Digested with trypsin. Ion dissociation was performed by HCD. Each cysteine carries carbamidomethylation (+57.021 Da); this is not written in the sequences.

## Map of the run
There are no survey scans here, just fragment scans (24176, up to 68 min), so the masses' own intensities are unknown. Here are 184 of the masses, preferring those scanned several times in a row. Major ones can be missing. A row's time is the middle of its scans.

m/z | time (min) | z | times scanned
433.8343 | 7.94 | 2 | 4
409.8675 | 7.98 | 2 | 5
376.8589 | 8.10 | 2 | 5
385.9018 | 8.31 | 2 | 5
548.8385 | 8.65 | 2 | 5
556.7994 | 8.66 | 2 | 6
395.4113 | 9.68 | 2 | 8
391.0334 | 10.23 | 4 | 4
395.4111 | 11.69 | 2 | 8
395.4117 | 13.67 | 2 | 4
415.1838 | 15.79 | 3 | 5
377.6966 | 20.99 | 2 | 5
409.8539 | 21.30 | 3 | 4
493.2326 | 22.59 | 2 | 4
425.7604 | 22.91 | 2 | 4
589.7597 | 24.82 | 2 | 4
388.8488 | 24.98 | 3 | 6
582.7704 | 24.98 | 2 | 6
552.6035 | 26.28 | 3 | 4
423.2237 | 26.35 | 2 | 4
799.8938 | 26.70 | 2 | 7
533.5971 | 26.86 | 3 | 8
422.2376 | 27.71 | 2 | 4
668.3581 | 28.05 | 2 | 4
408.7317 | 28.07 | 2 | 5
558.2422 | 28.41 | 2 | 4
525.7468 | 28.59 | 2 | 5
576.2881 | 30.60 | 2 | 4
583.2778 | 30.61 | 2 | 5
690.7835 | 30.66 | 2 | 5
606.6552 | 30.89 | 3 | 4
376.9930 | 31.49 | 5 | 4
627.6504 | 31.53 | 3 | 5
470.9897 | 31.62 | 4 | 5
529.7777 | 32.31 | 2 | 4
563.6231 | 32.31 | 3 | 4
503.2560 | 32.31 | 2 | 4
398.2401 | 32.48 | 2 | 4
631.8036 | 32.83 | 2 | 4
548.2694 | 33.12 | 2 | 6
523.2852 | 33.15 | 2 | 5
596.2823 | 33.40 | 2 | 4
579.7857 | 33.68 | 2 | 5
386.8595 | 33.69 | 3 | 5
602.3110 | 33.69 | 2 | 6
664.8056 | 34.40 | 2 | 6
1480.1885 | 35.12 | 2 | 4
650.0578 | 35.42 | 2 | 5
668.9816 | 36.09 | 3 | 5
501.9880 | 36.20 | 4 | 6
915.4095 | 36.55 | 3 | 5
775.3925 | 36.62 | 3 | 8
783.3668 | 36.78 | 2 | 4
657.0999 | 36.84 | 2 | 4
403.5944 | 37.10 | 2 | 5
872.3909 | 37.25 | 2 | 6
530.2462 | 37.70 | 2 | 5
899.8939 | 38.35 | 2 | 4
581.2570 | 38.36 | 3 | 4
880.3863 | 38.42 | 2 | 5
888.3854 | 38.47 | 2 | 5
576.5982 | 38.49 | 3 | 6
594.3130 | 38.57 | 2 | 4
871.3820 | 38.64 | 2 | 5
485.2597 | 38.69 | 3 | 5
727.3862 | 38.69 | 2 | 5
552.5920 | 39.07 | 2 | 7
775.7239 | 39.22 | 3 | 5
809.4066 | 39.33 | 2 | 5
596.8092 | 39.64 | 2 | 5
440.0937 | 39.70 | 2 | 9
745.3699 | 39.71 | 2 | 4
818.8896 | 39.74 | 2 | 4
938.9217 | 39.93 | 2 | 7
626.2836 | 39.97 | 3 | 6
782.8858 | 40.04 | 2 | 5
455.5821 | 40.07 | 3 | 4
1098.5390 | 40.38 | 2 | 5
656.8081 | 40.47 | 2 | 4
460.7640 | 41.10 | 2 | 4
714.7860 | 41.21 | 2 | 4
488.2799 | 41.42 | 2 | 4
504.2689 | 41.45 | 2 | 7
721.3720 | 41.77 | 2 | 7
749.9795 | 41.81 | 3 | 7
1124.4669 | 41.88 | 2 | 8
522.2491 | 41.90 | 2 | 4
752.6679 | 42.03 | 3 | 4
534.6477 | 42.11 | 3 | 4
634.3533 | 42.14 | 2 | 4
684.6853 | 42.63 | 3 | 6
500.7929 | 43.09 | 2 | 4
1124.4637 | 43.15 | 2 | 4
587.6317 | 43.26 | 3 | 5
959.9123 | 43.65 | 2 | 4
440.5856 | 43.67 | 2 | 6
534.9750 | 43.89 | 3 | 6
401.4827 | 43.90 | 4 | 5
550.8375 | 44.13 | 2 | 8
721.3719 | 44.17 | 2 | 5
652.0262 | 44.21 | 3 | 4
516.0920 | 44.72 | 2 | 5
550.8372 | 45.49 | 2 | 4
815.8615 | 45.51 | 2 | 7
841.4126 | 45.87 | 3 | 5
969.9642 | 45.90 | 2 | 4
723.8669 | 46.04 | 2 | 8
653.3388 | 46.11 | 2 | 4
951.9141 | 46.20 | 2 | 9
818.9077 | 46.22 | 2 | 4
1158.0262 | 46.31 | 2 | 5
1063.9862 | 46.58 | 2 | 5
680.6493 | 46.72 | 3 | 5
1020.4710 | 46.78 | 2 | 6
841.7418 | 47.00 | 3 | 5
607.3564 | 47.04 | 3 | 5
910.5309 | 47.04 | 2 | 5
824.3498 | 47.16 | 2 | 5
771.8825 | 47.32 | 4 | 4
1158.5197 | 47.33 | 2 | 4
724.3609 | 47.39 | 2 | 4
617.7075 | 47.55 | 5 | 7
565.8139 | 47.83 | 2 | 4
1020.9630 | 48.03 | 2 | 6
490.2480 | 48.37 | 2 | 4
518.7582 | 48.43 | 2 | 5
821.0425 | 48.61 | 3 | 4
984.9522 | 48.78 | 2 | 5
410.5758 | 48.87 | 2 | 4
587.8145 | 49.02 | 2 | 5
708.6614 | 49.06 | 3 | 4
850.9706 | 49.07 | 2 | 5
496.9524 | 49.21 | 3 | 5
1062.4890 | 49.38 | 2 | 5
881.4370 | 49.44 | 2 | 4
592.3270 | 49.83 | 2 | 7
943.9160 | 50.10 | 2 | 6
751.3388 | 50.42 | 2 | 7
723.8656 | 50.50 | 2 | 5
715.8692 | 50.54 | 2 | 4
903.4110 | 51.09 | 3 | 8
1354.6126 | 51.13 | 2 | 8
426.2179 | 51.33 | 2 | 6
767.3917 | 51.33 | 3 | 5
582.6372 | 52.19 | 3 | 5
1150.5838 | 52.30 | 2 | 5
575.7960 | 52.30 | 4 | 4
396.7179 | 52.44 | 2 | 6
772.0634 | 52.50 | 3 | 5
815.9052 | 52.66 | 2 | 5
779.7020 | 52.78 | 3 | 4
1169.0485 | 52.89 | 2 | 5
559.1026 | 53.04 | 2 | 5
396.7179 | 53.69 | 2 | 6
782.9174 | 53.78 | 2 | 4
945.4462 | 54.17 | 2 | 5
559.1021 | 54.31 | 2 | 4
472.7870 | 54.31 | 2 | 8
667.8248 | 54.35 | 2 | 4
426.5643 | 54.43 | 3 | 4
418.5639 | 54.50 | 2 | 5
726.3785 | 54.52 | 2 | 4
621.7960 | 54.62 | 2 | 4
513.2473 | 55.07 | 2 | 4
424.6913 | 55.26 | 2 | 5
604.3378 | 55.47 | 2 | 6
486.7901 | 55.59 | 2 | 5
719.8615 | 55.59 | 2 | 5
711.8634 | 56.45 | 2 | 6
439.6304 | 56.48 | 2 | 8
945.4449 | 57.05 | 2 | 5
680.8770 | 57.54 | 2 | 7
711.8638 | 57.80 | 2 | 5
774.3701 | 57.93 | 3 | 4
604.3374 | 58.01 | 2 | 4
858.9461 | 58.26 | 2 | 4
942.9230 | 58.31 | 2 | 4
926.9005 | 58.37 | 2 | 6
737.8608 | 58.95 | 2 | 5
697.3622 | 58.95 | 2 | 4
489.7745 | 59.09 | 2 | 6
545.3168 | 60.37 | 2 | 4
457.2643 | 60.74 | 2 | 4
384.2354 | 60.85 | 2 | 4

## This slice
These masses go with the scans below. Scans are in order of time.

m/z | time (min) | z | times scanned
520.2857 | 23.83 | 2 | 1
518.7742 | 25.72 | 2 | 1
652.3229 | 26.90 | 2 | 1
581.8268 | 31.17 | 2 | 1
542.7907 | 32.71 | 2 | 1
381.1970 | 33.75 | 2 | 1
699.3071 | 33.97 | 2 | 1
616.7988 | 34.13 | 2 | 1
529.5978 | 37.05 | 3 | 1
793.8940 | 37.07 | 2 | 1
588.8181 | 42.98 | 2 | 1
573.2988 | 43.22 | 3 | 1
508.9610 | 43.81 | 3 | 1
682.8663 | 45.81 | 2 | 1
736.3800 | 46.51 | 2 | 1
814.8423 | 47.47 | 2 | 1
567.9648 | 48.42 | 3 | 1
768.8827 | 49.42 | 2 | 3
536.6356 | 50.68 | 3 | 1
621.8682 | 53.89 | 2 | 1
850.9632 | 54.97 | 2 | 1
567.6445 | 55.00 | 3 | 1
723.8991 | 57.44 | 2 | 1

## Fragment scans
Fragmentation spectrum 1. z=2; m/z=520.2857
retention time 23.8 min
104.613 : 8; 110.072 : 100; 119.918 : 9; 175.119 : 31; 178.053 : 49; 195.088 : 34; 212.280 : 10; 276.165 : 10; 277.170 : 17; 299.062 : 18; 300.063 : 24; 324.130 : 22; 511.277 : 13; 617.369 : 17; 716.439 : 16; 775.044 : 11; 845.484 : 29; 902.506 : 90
Proposed sequence: HGEVTNVKR
Confidence in the match: very high, 99%
Assigned peaks:
110.072	imm H
902.506	y8
195.088	b2
175.119	y1
845.484	y7
324.130	b3
617.369	y5
716.439	y6
511.277	parent-H2O++

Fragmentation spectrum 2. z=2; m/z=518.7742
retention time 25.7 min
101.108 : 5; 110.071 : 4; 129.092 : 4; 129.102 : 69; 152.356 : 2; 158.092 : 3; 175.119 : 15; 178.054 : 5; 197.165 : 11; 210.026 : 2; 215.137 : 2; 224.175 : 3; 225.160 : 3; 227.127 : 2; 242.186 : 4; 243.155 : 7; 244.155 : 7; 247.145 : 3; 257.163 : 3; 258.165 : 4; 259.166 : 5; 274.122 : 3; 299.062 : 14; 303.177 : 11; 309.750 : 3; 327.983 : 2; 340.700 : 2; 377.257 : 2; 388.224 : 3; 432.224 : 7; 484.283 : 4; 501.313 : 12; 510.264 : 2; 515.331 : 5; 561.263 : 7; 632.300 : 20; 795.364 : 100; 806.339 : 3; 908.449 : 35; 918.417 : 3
Proposed sequence: KIYAEEGAR
Confidence in the match: very high, 99%
Assigned peaks:
795.364	y7
908.449	y8
632.300	y6
175.119	y1
303.177	y3
561.263	y5
432.224	y4
101.108	a1
242.186	b2
158.092	y1-NH3
388.224	b3-NH3
225.160	b2-NH3
224.175	b2-H2O
510.264	parent-NH3++
377.257	a3

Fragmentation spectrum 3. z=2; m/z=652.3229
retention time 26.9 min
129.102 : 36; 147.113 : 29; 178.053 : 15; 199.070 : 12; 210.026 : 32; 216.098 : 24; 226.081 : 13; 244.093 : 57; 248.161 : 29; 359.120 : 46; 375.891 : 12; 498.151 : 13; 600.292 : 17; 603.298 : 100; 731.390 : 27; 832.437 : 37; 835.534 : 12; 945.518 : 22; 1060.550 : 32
Proposed sequence: NEDLTKPEETK
Confidence in the match: very high, 99%
Assigned peaks:
603.298	y5
244.093	b2
359.120	b3
832.437	y7
129.102	y1-H2O
1060.550	y9
248.161	y2
147.113	y1
731.390	y6
216.098	a2
945.518	y8
226.081	b2-H2O

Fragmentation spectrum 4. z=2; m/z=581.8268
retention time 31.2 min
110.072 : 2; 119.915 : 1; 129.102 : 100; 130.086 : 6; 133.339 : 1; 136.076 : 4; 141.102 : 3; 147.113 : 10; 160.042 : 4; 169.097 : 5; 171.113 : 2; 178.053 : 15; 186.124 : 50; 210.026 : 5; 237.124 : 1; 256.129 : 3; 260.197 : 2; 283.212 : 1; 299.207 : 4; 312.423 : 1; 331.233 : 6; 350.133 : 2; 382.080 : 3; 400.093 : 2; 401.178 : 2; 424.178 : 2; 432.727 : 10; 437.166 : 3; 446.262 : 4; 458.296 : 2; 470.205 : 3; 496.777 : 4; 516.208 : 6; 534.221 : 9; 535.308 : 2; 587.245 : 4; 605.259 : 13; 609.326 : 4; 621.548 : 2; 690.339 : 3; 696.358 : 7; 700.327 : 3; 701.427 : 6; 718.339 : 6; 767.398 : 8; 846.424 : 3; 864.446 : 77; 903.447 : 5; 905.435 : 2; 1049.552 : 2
Proposed sequence: LGKPASYDAIK
Confidence in the match: very high, 99%
Assigned peaks:
129.102	y1-H2O
864.446	y8
605.259	PASYDA internal
147.113	y1
432.727	y8++
534.221	PASYD internal
767.398	y7
696.358	y6
130.086	y1-NH3
331.233	y3
903.447	b9
299.207	b3
136.076	imm Y
496.777	y9++
609.326	y5
446.262	y4
256.129	PAS internal
437.166	ASYD internal
350.133	YDA internal
1049.552	y10
171.113	b2
260.197	y2

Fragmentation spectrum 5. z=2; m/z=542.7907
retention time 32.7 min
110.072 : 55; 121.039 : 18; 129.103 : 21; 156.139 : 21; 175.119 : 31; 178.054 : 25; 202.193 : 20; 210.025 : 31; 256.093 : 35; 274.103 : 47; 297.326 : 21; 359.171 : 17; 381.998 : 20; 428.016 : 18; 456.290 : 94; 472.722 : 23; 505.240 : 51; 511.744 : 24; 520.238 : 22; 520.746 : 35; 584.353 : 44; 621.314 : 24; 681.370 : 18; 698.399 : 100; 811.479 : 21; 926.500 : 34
Proposed sequence: ASDLNQPAIR
Confidence in the match: very high, 99%
Assigned peaks:
698.399	y6
456.290	y4
274.103	b3
584.353	y5
256.093	b3-H2O
926.500	y8
175.119	y1
811.479	y7
681.370	y6-NH3

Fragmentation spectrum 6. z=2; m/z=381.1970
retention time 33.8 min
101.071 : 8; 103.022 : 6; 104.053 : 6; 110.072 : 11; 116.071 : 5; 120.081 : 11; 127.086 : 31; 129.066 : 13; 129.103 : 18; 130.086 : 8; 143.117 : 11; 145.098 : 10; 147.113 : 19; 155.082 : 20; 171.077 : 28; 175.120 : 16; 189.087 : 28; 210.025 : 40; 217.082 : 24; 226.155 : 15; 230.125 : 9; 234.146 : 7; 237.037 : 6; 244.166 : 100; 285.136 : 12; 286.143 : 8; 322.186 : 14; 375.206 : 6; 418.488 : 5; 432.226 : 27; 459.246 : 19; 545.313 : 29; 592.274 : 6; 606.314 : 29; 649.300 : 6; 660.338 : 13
Proposed sequence: TDIGMPK
Confidence in the match: very high, 99%
Assigned peaks:
244.166	y2
545.313	y5
189.087	a2
432.226	y4
217.082	b2
147.113	y1
129.103	y1-H2O
226.155	y2-H2O
660.338	y6
130.086	y1-NH3
104.053	imm M
375.206	y3

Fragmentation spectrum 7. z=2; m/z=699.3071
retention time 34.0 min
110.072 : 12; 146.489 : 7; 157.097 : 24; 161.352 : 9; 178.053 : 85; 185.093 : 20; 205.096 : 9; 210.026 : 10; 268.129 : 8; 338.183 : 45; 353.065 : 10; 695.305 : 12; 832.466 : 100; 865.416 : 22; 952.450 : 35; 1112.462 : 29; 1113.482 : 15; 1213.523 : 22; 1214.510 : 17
Proposed sequence: SPTCSGLNAGDYR
Confidence in the match: very high, 99%
Assigned peaks:
338.183	y2
952.450	y9
1112.462	y10
157.097	a2
865.416	y8
1213.523	y11
185.093	b2
695.305	y6
268.129	b3-H2O

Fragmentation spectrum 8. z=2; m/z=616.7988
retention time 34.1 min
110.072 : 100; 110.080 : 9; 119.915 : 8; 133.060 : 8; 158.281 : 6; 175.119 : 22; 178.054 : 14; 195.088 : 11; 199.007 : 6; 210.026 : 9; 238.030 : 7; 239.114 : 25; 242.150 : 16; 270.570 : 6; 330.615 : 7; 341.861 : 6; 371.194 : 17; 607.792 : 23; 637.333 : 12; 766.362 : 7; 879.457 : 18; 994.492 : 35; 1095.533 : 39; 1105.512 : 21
Proposed sequence: HTDLEYAVER
Confidence in the match: very high, 99%
Assigned peaks:
110.072	imm H
1095.533	y9
994.492	y8
239.114	b2
607.792	parent-H2O++
175.119	y1
879.457	y7
637.333	y5

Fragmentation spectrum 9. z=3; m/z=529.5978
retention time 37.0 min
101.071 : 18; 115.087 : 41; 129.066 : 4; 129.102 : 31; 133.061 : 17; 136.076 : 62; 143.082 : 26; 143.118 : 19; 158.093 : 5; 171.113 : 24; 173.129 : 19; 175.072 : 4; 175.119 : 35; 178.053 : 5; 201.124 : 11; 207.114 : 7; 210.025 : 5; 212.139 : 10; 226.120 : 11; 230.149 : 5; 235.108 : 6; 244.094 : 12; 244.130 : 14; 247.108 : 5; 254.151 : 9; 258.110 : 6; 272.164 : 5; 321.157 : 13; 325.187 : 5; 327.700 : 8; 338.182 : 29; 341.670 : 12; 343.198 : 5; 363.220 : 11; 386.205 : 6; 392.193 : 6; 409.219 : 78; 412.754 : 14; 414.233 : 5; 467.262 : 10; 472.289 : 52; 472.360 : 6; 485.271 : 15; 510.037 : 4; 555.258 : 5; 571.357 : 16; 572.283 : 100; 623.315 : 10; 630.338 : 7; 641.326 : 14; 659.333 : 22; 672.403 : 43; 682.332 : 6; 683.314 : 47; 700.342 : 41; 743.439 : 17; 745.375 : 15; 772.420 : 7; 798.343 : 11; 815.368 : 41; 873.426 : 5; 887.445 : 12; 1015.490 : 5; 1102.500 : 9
Proposed sequence: AADKVSSLDQYAYR
Confidence in the match: very high, 99%
Assigned peaks:
572.283	y4
409.219	y3
136.076	imm Y
683.314	y5-NH3
700.342	y5
815.368	y6
115.087	a2
175.119	y1
338.182	y2
143.082	b2
659.333	b7
173.129	SL-CO internal
101.071	imm Q
485.271	b5
244.130	DK internal
641.326	b7-H2O
321.157	y2-NH3
887.445	b9
244.094	DQ internal
201.124	SL internal
798.343	y6-NH3
467.262	b5-H2O
207.114	YA-CO internal
772.420	b8
386.205	b4
392.193	y3-NH3
235.108	YA internal
258.110	b3
158.093	y1-NH3
414.233	ADKV internal
343.198	DKV internal
555.258	y4-NH3
175.072	SS internal

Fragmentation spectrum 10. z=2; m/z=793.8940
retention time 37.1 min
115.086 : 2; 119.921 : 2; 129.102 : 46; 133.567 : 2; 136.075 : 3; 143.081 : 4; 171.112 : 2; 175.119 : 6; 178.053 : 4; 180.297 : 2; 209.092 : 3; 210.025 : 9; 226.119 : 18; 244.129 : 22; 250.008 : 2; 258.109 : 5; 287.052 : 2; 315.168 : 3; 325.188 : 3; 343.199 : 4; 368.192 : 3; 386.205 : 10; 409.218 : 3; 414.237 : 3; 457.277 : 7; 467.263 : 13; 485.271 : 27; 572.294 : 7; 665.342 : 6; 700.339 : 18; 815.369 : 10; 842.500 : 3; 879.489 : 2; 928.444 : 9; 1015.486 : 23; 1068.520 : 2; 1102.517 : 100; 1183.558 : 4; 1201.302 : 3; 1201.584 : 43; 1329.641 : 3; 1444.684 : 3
The same neutral mass as scan 9, at another charge and at about the same time. The peaks in common include scan 9's b2, b3, b4, b5, y1, y3, y5 and y6.
Proposed sequence: AADKVSSLDQYAYR
Confidence in the match: very high, 99%
Assigned peaks:
1102.517	y9
1201.584	y10
485.271	b5
244.129	DK internal
700.339	y5
467.263	b5-H2O
815.369	y6
386.205	b4
928.444	y7
572.294	b6
457.277	a5
665.342	y11++
175.119	y1
258.109	b3
143.081	b2
1183.558	y10-H2O
343.199	DKV internal
136.075	imm Y
409.218	y3
1444.684	y12
368.192	b4-H2O
414.237	ADKV internal
315.168	ADK internal
115.086	a2

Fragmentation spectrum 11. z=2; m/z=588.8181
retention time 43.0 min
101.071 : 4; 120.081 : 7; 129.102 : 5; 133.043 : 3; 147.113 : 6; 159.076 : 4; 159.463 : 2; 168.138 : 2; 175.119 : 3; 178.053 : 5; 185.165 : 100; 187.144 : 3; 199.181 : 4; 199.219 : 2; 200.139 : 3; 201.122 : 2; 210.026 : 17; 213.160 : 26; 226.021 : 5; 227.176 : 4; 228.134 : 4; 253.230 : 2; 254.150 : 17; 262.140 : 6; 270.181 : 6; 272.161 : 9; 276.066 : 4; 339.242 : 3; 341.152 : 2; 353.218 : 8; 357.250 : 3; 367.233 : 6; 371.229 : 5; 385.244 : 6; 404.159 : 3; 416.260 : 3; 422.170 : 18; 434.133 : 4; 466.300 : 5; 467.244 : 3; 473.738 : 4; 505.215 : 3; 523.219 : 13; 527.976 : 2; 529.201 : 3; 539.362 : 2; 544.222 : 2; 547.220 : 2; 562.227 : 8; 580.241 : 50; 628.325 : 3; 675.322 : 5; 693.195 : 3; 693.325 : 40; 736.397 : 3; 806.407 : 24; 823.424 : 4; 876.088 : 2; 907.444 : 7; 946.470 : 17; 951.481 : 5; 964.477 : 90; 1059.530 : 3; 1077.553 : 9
Proposed sequence: VIGTLLGTCDK
Confidence in the match: very high, 99%
Assigned peaks:
185.165	a2
964.477	y9
580.241	y5
693.325	y6
213.160	b2
806.407	y7
422.170	y3
946.470	y9-H2O
254.150	IGT-H2O internal
523.219	y4
272.161	IGT internal
1077.553	y10
353.218	b4-H2O
562.227	y5-H2O
270.181	b3
262.140	y2
147.113	y1
385.244	IGTL internal
371.229	b4
129.102	y1-H2O
466.300	b5-H2O
159.076	GT internal
473.738	y9-H2O++
276.066	CD internal
434.133	GTCD internal
227.176	LL internal
199.181	LL-CO internal
133.043	imm C(cam)
404.159	y3-H2O

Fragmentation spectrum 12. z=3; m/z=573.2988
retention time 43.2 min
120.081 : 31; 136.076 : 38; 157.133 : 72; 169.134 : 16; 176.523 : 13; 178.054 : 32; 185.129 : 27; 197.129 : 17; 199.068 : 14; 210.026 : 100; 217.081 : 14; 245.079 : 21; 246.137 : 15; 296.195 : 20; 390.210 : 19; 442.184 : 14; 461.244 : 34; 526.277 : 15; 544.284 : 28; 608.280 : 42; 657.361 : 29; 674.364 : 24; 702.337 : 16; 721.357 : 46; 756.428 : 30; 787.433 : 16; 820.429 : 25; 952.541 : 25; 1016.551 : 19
Proposed sequence: ALESETAPVVIM(ox)ATNR
Confidence in the match: high, 90%
Assigned peaks:
157.133	a2
721.357	y6
608.280	y5
461.244	y4
657.361	y6-CH4SO
544.284	y5-CH4SO
185.129	b2
820.429	y7
296.195	PVV internal
1016.551	y9
390.210	y3
702.337	b7

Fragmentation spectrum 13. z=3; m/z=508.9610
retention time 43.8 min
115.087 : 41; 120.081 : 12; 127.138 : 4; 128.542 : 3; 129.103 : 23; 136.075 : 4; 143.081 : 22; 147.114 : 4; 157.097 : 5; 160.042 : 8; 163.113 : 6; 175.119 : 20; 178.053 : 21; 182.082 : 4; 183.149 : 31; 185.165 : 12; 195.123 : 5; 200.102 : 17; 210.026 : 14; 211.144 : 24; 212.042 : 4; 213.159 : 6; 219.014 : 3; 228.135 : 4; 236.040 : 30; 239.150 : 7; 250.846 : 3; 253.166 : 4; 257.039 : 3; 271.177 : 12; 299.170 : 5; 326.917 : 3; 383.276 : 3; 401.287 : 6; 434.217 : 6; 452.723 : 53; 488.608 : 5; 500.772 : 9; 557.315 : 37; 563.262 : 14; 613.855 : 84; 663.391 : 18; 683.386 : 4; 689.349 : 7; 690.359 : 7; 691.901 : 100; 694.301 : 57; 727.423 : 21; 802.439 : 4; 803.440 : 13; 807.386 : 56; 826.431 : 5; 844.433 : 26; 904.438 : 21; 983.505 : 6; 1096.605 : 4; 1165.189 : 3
Proposed sequence: AAGVLLRPGCELLR
Confidence in the match: very high, 99%
Assigned peaks:
691.901	y12++
613.855	y10++
115.087	a2
557.315	y9++
844.433	y7
129.103	GV-CO internal
143.081	b2
727.423	y13++
175.119	y1
663.391	y11++
200.102	b3
271.177	y2-NH3
185.165	VL-CO internal
500.772	y8++
690.359	y5
213.159	VL internal
983.505	y8-NH3
401.287	y3
299.170	b4
157.097	GV internal
826.431	y7-H2O
1096.605	y9-NH3
228.135	AGV internal
683.386	y12-NH3++
383.276	y3-H2O

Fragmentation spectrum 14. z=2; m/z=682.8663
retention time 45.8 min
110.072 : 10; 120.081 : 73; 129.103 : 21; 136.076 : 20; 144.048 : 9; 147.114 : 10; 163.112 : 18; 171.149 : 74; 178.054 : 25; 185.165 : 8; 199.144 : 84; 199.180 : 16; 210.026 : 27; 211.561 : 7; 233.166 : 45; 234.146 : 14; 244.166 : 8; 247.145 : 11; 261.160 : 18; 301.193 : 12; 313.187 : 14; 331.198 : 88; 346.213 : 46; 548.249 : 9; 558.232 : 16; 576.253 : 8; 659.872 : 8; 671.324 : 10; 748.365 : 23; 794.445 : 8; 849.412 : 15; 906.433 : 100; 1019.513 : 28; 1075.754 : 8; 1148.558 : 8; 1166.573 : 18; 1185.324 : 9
Proposed sequence: VVFLGTGSCIPSK
Confidence in the match: very high, 99%
Assigned peaks:
906.433	y9
331.198	y3
199.144	b2
171.149	a2
120.081	imm F
346.213	b3
233.166	FL-CO internal
1019.513	y10
748.365	y7
129.103	y1-H2O
1166.573	y11
261.160	FL internal
849.412	y8
234.146	y2
313.187	y3-H2O
247.145	VF internal
147.114	y1

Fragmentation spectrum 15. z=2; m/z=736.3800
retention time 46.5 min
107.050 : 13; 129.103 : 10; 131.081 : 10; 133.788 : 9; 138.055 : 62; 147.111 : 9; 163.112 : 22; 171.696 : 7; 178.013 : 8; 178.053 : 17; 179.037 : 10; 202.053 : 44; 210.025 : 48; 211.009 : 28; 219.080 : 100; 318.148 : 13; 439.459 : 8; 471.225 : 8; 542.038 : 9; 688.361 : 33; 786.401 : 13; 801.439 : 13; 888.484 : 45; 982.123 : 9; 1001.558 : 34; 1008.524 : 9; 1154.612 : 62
Proposed sequence: AM(ox)VPATVAYYELK
Confidence in the match: high, 90%
Assigned peaks:
219.080	b2
1154.612	y10
786.401	y6
318.148	b3
129.103	y1-H2O
147.111	y1

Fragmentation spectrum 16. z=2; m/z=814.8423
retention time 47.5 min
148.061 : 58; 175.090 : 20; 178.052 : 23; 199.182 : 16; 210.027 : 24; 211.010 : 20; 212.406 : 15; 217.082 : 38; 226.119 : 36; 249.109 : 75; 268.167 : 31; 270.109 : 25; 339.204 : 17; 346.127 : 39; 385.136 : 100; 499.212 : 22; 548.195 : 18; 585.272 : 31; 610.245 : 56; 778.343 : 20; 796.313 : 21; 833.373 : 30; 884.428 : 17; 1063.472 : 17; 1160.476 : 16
Proposed sequence: DAPGDDPQPAVAMDTE
Confidence in the match: high, 90%
Assigned peaks:
385.136	PGDD internal
249.109	y2
148.061	y1
610.245	PGDDPQ internal
346.127	y3-H2O
226.119	APG internal
585.272	PAVAMD internal
268.167	PAV internal
833.373	y8
270.109	PGD internal
796.313	b8
1063.472	b11
339.204	PAVA internal

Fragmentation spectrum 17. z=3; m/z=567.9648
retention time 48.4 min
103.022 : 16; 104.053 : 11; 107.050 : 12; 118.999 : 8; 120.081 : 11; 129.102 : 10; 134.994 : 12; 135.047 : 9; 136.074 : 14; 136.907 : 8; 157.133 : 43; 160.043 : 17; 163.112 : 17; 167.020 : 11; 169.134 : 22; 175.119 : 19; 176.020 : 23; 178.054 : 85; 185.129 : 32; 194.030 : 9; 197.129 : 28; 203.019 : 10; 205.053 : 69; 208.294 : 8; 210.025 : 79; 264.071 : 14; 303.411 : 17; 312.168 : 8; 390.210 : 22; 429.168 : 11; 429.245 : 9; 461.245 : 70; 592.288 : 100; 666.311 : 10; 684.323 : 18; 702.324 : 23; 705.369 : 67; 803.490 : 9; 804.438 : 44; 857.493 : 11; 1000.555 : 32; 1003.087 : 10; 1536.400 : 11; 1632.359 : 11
Compared with scan 12, this peptide measures about 16.00 Da lighter. Shared peaks include scan 12's b2, b7, y3 and y4. Moved by the same mass: that scan's y5 to 592.288, y6 to 705.369, y7 to 804.438, y9 to 1000.555.
Proposed sequence: ALESETAPVVIMATNR
Confidence in the match: very high, 99%
Assigned peaks:
592.288	y5
461.245	y4
705.369	y6
804.438	y7
157.133	a2
185.129	b2
1000.555	y9
197.129	PV internal
702.324	b7
390.210	y3
169.134	PV-CO internal
175.119	y1
684.323	b7-H2O
104.053	imm M

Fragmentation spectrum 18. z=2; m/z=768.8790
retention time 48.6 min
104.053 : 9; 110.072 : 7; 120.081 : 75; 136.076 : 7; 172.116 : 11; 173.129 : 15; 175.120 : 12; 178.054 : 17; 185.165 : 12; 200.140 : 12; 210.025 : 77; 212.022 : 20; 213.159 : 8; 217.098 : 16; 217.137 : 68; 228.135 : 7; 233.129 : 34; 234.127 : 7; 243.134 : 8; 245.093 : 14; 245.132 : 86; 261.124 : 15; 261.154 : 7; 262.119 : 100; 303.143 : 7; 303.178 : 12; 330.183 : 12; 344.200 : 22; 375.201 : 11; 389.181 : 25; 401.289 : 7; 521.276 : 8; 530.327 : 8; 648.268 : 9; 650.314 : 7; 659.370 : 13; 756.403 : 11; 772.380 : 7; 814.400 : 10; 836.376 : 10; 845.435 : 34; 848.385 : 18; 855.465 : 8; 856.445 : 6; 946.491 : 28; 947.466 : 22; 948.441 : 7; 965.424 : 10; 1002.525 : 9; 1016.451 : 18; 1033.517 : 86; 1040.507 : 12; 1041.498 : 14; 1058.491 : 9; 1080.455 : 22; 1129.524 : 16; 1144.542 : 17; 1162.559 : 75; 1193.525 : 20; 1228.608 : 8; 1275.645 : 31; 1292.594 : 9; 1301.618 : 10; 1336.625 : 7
Proposed sequence: FNIESTGEEELIR
Confidence in the match: very high, 99%
Assigned peaks:
262.119	b2
1033.517	y9
120.081	imm F
1162.559	y10
845.435	y7
1275.645	y11
946.491	y8
1144.542	y10-H2O
245.093	b2-NH3
659.370	y5
175.120	y1
375.201	b3
530.327	y4
401.289	y3
234.127	a2

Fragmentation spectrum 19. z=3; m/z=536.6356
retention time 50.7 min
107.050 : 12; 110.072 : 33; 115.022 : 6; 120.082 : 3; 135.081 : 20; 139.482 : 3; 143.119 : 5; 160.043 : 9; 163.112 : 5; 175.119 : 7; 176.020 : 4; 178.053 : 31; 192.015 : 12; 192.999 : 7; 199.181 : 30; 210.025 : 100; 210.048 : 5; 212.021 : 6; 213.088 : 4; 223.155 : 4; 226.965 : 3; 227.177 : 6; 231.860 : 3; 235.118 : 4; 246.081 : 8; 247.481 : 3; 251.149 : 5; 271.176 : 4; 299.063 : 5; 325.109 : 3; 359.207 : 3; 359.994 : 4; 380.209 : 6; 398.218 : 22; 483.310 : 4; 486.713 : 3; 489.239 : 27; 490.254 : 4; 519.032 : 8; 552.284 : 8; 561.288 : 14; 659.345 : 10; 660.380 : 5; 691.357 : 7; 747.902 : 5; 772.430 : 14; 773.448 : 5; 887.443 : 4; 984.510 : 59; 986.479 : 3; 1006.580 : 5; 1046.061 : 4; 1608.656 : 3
Proposed sequence: IIFLHPDLGIGGAER
Confidence in the match: very high, 98%
Assigned peaks:
984.510	y10
110.072	imm H
199.181	a2
489.239	y5
398.218	FLH internal
561.288	y11++
772.430	y8
659.345	y7
552.284	y11-H2O++
175.119	y1
691.357	y13++
227.177	b2
1006.580	b9
747.902	y14++
887.443	y9
120.082	imm F

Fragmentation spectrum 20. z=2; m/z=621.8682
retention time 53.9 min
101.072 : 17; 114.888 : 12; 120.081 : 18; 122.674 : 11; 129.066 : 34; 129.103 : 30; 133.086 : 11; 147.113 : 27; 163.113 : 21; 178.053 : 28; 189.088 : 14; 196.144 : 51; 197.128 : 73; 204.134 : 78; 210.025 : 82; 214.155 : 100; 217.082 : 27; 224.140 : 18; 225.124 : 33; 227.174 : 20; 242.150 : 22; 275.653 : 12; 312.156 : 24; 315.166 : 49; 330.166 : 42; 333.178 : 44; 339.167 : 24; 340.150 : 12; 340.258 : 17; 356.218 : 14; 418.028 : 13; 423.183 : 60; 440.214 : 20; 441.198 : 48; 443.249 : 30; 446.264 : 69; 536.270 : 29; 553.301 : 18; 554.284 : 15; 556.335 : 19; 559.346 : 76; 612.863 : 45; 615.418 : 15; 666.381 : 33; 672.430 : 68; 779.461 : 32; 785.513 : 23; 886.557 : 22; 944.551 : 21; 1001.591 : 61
Proposed sequence: QIDTLIILEGK
Confidence in the match: very high, 99%
Assigned peaks:
214.155	a2
204.134	y2
559.346	y5
446.264	y4
672.430	y6
1001.591	y9
315.166	y3-H2O
441.198	b4-NH3
612.863	parent-H2O++
333.178	y3
330.166	IDT internal
225.124	b2-NH3
666.381	b6-H2O
779.461	b7-H2O
443.249	IDTL internal
129.103	y1-H2O
217.082	DT internal
147.113	y1
339.167	b3-H2O
312.156	IDT-H2O internal
785.513	y7
886.557	y8
242.150	b2
440.214	b4-H2O
227.174	LI internal
224.140	b2-H2O
553.301	b5-H2O
340.258	LII internal
101.072	a1
554.284	b5-NH3
356.218	ILE internal
189.088	DT-CO internal
340.150	b3-NH3

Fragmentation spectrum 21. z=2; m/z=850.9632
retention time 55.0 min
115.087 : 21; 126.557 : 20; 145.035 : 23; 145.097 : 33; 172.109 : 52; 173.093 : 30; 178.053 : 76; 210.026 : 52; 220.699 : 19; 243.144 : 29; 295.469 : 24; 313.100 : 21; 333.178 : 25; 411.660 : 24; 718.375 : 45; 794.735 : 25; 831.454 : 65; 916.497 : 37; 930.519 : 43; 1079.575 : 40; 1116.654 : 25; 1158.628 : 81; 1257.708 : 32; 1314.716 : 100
Proposed sequence: TAGRGVDLVLNSLAADK with an M+1 precursor
Confidence in the match: high, 90%
Assigned peaks:
1314.716	y13
1158.628	y11
831.454	y8
718.375	y7
930.519	y9
1079.575	b11-NH3
145.097	a2
1257.708	y12
173.093	b2
333.178	y3

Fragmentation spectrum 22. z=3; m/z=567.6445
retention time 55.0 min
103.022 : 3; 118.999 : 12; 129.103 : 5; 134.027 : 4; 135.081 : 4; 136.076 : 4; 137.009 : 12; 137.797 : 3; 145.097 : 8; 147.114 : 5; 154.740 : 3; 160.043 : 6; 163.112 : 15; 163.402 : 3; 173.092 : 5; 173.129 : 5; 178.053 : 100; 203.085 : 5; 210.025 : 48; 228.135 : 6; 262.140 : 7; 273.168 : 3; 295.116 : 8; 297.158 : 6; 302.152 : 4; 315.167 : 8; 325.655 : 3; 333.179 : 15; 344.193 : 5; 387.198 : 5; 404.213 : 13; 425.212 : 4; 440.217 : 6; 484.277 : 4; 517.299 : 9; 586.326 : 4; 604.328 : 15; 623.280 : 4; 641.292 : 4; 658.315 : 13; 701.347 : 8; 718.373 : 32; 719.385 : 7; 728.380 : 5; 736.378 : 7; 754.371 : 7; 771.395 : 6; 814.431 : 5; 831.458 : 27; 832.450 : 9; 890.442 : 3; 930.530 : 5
Proposed sequence: TAGR(cit)GVDLVLNSLAADK
Confidence in the match: high, 90%
Assigned peaks:
718.373	y7
831.458	y8
604.328	y6
333.179	y3
658.315	b7
404.213	y4
517.299	y5
145.097	a2
701.347	y7-NH3
315.167	y3-H2O
262.140	y2
754.371	b8-NH3
771.395	b8
814.431	y8-NH3
147.114	y1
173.092	b2
129.103	y1-H2O
930.530	y9
387.198	b4
641.292	b7-NH3
586.326	y6-H2O

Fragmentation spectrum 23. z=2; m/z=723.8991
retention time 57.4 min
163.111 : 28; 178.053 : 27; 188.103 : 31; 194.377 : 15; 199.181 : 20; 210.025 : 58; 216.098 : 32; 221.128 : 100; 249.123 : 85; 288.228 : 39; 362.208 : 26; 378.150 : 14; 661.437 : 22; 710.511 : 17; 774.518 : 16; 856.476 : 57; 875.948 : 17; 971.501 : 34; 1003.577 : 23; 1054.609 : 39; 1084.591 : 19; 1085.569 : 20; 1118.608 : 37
Proposed sequence: TFLIDPVEVVEGK with an M+1 precursor
Confidence in the match: low, 45%
Close rivals: TFLIDPVEVVGEK with an M+1 precursor (low, 45%)
More than one peptide fits the precursor and some of the fragments.
Assigned peaks (best match):
221.128	a2
249.123	b2
856.476	y8
971.501	y9
362.208	b3
1084.591	y10

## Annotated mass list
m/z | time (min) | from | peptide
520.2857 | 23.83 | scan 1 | HGEVTNVKR
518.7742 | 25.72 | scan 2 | KIYAEEGAR
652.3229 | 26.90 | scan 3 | NEDLTKPEETK
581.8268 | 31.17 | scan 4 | LGKPASYDAIK
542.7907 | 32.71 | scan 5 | ASDLNQPAIR
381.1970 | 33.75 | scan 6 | TDIGMPK
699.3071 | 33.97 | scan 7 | SPTCSGLNAGDYR
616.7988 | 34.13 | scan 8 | HTDLEYAVER
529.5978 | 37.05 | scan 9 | AADKVSSLDQYAYR
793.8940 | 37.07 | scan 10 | AADKVSSLDQYAYR
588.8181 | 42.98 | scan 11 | VIGTLLGTCDK
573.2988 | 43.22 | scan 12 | ALESETAPVVIM(ox)ATNR
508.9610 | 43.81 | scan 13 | AAGVLLRPGCELLR
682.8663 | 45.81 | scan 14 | VVFLGTGSCIPSK
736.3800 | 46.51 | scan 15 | AM(ox)VPATVAYYELK
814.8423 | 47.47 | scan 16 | DAPGDDPQPAVAMDTE
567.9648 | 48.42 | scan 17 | ALESETAPVVIMATNR
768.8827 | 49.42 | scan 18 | FNIESTGEEELIR
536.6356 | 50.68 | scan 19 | IIFLHPDLGIGGAER
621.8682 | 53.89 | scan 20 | QIDTLIILEGK
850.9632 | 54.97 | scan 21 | TAGRGVDLVLNSLAADK with an M+1 precursor
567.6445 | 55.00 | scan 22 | TAGR(cit)GVDLVLNSLAADK
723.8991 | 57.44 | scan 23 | TFLIDPVEVVEGK with an M+1 precursor (only a guess)